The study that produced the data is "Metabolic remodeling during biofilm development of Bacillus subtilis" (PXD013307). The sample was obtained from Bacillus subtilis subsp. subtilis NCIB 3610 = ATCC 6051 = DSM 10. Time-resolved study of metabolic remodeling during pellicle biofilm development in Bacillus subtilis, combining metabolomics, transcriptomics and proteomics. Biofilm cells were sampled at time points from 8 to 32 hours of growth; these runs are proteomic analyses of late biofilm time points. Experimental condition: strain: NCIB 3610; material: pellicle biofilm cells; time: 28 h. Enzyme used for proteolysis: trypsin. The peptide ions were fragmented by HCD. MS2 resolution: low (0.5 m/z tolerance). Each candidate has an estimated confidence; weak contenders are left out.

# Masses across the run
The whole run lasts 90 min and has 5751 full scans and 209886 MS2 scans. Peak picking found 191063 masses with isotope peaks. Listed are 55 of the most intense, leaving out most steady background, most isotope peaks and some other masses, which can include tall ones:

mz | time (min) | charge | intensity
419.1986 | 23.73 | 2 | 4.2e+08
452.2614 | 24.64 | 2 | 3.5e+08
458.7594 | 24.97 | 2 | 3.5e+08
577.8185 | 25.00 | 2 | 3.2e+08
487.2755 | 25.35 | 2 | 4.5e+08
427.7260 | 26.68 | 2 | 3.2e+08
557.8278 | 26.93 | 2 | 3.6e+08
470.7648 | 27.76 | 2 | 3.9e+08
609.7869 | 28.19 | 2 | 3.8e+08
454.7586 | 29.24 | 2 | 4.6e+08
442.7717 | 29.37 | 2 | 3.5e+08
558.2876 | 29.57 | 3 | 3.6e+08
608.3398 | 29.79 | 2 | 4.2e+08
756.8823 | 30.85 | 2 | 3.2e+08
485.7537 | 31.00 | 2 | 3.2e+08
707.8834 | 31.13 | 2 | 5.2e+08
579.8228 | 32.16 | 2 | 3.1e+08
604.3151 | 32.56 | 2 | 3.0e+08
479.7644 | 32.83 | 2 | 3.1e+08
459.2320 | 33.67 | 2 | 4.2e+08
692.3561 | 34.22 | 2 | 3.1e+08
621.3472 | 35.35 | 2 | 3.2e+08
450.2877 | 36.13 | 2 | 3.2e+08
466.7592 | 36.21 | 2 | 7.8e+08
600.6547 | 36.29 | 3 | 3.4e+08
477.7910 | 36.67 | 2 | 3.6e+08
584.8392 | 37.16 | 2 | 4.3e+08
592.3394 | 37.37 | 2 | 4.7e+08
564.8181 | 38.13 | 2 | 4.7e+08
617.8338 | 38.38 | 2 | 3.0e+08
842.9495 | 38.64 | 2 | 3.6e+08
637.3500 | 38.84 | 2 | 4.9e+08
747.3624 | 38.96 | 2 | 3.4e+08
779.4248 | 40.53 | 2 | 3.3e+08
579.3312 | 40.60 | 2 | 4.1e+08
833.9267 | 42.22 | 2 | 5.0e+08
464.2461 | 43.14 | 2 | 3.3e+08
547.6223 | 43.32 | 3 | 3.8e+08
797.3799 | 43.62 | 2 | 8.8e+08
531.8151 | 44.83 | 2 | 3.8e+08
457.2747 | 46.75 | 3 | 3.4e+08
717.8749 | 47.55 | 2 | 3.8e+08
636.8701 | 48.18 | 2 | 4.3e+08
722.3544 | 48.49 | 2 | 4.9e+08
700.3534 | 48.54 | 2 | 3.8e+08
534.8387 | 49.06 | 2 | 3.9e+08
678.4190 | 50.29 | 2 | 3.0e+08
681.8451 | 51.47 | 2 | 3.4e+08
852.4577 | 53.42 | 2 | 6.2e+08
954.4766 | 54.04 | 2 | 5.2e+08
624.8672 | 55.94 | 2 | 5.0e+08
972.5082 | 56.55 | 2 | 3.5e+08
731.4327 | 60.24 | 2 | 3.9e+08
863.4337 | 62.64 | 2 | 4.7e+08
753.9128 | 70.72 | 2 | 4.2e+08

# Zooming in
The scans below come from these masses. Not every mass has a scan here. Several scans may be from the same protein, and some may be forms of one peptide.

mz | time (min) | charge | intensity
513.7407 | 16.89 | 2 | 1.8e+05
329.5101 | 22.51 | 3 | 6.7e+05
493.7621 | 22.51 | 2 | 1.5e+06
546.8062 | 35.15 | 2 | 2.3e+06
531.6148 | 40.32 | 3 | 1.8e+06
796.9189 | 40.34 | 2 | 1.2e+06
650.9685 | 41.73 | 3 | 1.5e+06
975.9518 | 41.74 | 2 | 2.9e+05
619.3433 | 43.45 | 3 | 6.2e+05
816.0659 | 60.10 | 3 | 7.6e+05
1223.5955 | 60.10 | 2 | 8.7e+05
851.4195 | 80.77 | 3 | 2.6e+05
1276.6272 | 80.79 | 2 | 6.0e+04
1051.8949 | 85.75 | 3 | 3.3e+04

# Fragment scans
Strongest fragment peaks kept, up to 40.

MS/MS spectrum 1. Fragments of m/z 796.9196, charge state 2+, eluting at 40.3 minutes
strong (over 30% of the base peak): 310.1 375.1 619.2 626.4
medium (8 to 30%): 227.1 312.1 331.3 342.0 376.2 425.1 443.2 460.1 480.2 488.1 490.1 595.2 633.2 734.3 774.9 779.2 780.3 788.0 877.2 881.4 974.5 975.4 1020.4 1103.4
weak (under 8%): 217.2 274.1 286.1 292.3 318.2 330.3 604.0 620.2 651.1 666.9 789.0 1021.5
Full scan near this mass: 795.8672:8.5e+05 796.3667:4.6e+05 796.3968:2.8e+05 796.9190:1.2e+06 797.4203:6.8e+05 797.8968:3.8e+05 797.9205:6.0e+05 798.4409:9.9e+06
Assigned peaks: {"y2": 274.1, "y3": 375.1, "y4": 490.1, "y5": 619.2, "y6": 734.3, "y7": 881.4, "y10++": 626.4, "b2": 227.1, "b3": 342.0, "b4": 443.2, "b8": 974.5, "b9": 1103.4, "y8-NH3": 1020.4, "b4-H2O": 425.1, "prec-H2O++": 788.0, "y3 isotope": 376.2, "y5 isotope": 620.2, "b8 isotope": 975.4, "y8-NH3 isotope": 1021.5}
Candidates:
- LLDTIRFDEDTVR | high

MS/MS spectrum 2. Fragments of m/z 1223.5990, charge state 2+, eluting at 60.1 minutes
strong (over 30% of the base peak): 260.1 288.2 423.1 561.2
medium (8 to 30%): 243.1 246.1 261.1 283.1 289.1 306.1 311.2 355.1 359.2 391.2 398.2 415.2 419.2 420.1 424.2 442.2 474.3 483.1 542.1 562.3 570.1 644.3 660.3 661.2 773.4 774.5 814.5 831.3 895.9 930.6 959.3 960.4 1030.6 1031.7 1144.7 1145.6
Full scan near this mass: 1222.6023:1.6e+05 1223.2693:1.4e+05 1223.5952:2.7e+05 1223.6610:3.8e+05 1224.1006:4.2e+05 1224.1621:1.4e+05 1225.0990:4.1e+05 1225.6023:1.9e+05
Assigned peaks: {"y2": 246.1, "y3": 359.2, "y4": 474.3, "y5": 561.2, "y6": 660.3, "y7": 773.4, "y8": 959.3, "y9": 1030.6, "y10": 1144.7, "b2": 260.1, "b3": 423.1, "b4": 570.1, "b2-NH3": 243.1, "a4": 542.1, "b3 isotope": 424.2, "y6 isotope": 661.2, "y10 isotope": 1145.6}
Candidates:
- MQYFSPEQQYNAWIVSDLVK | high

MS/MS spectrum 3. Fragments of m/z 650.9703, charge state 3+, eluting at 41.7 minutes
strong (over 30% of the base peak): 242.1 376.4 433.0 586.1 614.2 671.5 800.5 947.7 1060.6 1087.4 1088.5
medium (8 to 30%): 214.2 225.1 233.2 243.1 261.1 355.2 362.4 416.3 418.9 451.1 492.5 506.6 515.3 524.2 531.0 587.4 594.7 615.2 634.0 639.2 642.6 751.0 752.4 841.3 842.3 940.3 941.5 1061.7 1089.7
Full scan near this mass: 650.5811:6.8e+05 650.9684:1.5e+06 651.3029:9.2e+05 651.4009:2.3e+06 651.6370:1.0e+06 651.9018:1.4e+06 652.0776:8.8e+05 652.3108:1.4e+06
Assigned peaks: {"y4": 524.2, "y5": 639.2, "y7": 841.3, "y8": 940.3, "y9": 1087.4, "y12++": 751.0, "b5": 451.1, "b6": 614.2, "b7++": 376.4, "b8++": 433.0, "b9++": 506.6, "b6 isotope": 615.2, "y7 isotope": 842.3}
Candidates:
- HGNAAYHLFVSDDAFMR | high

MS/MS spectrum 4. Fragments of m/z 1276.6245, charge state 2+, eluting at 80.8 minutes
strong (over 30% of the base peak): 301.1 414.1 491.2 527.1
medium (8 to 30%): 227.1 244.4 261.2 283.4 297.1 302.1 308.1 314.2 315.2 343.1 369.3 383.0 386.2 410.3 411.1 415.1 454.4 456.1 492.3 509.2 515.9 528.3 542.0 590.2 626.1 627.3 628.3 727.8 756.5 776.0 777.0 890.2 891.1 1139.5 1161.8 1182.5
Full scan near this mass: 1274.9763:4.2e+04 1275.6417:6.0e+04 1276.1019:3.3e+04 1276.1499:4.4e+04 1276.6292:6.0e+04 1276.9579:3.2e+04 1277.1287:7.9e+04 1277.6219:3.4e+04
Assigned peaks: {"y2": 261.2, "y4": 491.2, "y5": 590.2, "y7": 890.2, "b3": 301.1, "b4": 414.1, "b5": 527.1, "b5-H2O": 509.2, "a4": 386.2, "b7 or y12++": 756.5, "b4 isotope": 415.1, "y4 isotope": 492.3}
Candidates:
- DGQLIQTIDGLMETFNWVTENK | fairly high

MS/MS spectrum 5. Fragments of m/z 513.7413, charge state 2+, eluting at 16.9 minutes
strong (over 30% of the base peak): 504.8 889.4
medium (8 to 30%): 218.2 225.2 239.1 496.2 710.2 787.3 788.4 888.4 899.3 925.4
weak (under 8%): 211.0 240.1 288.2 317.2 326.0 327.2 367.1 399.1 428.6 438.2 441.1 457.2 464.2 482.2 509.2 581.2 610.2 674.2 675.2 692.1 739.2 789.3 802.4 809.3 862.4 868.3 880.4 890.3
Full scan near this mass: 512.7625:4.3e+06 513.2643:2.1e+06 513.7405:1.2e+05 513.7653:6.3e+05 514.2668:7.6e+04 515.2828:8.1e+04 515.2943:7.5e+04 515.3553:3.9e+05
Assigned peaks: {"y3": 367.1, "y4": 438.2, "y5": 509.2, "y6": 610.2, "y7": 739.2, "y8": 868.3, "y9": 925.4, "b3": 288.2, "b9": 880.4, "b4-H2O": 399.1, "b9-H2O": 862.4, "prec-H2O++": 504.8}
Candidates:
- TGEETAAGYK | high

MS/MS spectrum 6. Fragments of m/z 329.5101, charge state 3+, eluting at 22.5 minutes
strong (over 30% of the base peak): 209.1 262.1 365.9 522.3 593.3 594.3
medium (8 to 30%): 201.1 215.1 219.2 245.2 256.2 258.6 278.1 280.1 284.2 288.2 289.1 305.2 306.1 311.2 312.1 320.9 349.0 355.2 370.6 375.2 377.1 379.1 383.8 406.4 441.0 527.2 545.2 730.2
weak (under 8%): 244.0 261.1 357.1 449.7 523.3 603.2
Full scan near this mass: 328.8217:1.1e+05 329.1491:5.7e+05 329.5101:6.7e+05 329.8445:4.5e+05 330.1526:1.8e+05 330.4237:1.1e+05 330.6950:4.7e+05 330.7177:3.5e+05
Assigned peaks: {"y2": 262.1, "y3": 375.2, "y4": 522.3, "y5": 593.3, "y6": 730.2, "y6++": 365.9, "y5-H2O++": 288.2, "y4 isotope": 523.3, "y5 isotope": 594.3}
Candidates:
- ANAHAFLSR | high

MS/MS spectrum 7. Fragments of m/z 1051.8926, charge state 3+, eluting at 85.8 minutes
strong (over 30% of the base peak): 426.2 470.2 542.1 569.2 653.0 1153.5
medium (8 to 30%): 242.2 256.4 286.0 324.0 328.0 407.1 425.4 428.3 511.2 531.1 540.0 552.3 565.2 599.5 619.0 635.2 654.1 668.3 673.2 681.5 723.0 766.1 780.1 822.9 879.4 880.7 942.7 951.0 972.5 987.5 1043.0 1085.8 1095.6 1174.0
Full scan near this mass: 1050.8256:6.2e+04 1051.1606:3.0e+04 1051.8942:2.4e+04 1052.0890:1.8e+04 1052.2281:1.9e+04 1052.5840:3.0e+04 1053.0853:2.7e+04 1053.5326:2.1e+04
Assigned peaks: nothing assigned
Candidates: unassigned

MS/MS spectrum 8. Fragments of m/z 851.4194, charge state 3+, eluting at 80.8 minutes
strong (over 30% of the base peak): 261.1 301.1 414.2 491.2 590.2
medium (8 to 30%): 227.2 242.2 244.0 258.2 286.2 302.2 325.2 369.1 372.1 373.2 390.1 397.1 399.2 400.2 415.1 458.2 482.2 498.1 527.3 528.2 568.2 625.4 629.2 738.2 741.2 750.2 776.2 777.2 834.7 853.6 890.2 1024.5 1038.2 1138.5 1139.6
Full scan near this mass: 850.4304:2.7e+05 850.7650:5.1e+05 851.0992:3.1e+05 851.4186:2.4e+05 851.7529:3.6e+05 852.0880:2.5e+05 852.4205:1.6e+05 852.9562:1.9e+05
The same neutral mass as scan 4, in a different charge state and at about the same time. Recurring here: scan 4's b3, b4, b5, y2, y4, y5 and y7.
Assigned peaks: {"y2": 261.1, "y3": 390.1, "y4": 491.2, "y5": 590.2, "y6": 776.2, "y7": 890.2, "y9": 1138.5, "b3": 301.1, "b4": 414.2, "b5": 527.3, "y2-NH3": 244.0, "y3-H2O": 372.1, "b4-NH3": 397.1, "b10-NH3": 1024.5, "b4 isotope": 415.1, "b5 isotope": 528.2, "y9 isotope": 1139.6}
Candidates:
- DGQLIQTIDGLMETFNWVTENK | fairly high

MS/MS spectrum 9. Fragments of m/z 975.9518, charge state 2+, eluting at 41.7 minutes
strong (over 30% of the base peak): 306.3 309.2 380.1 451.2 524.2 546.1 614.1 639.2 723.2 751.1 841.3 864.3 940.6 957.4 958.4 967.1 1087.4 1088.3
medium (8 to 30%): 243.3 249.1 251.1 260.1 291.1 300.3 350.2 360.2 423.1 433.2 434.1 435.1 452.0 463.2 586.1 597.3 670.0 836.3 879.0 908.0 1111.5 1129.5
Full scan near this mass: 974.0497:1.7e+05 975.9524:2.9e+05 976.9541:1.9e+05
Same neutral mass as scan 3, in a different charge state and at about the same time. Shared peaks include that scan's b5, b6, y4, y5, y7, y8 and y9.
Assigned peaks: {"y2": 306.3, "y4": 524.2, "y5": 639.2, "y7": 841.3, "y8": 940.6, "y9": 1087.4, "y15++": 879.0, "b3": 309.2, "b4": 380.1, "b5": 451.2, "b6": 614.1, "b8": 864.3, "b3-H2O": 291.1, "b5-H2O": 433.2, "b5-NH3": 434.1, "b6-NH3": 597.3, "a5": 423.1, "a6": 586.1, "a8": 836.3, "b7 or y12++": 751.1, "prec-H2O++": 967.1, "b5 isotope": 452.0, "y9 isotope": 1088.3}
Candidates:
- HGNAAYHLFVSDDAFMR | high

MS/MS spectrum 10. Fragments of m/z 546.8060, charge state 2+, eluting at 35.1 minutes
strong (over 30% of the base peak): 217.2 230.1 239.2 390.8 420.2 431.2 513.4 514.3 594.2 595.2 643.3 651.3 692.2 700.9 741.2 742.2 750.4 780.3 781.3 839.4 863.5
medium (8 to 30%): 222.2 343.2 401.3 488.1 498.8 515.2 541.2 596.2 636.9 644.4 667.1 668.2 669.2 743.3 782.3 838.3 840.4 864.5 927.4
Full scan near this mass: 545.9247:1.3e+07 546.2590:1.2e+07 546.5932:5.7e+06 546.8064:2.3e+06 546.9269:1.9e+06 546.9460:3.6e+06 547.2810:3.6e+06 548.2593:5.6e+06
Assigned peaks: {"y4": 488.1, "y5": 651.3, "y6": 750.4, "y7": 863.5, "b2": 230.1, "b3": 343.2, "y7 isotope": 864.5}
Candidates:
- TQLVYAIER | fairly high

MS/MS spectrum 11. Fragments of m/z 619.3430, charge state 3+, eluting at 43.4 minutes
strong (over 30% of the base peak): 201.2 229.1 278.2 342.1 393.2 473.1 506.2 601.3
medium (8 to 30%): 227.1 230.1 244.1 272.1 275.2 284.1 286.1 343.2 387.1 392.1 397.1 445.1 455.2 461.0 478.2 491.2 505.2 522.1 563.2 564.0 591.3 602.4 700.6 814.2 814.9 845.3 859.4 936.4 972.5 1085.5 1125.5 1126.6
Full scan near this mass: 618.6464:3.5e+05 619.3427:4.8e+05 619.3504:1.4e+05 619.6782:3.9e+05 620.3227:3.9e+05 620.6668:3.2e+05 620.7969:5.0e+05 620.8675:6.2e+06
Assigned peaks: {"y2": 275.2, "y7": 859.4, "y8": 972.5, "y9": 1085.5, "y15++": 814.9, "b2": 229.1, "b3": 286.1, "a2": 201.2, "a6": 601.3}
Candidates:
- DLGIETAAILNNDQIKK | fairly high

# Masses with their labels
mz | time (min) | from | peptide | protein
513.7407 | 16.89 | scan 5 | TGEETAAGYK | zpaF
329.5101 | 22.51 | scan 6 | ANAHAFLSR | yfmB
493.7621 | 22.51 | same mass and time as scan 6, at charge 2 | ANAHAFLSR | yfmB
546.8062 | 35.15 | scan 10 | TQLVYAIER | zpaF
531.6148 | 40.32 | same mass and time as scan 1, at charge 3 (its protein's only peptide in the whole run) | LLDTIRFDEDTVR | feuC (rests on one peptide)
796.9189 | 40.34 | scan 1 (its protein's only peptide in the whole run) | LLDTIRFDEDTVR | feuC (rests on one peptide)
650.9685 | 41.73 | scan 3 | HGNAAYHLFVSDDAFMR | yfmB
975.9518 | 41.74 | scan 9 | HGNAAYHLFVSDDAFMR | yfmB
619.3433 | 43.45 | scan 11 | DLGIETAAILNNDQIKK | zpaF
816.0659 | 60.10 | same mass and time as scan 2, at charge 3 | MQYFSPEQQYNAWIVSDLVK | yfmB
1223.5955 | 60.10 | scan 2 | MQYFSPEQQYNAWIVSDLVK | yfmB
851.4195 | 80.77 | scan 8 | DGQLIQTIDGLMETFNWVTENK | zpaF
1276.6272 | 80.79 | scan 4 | DGQLIQTIDGLMETFNWVTENK | zpaF
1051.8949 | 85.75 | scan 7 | unlabelled | -

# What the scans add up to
- Scans 2, 3, 6 and 9: 3 peptides of Uncharacterized protein YfmB (yfmB, O34626). These scans cover residues 1-20, 94-102 and 104-120 of its 122 residues.
- Scans 4, 5, 8, 10 and 11: 4 peptides of Rho N-terminal domain protein (zpaF, S5DVY7). These scans cover residues 32-40, 49-65, 97-118 and 131-140 of its 152 residues.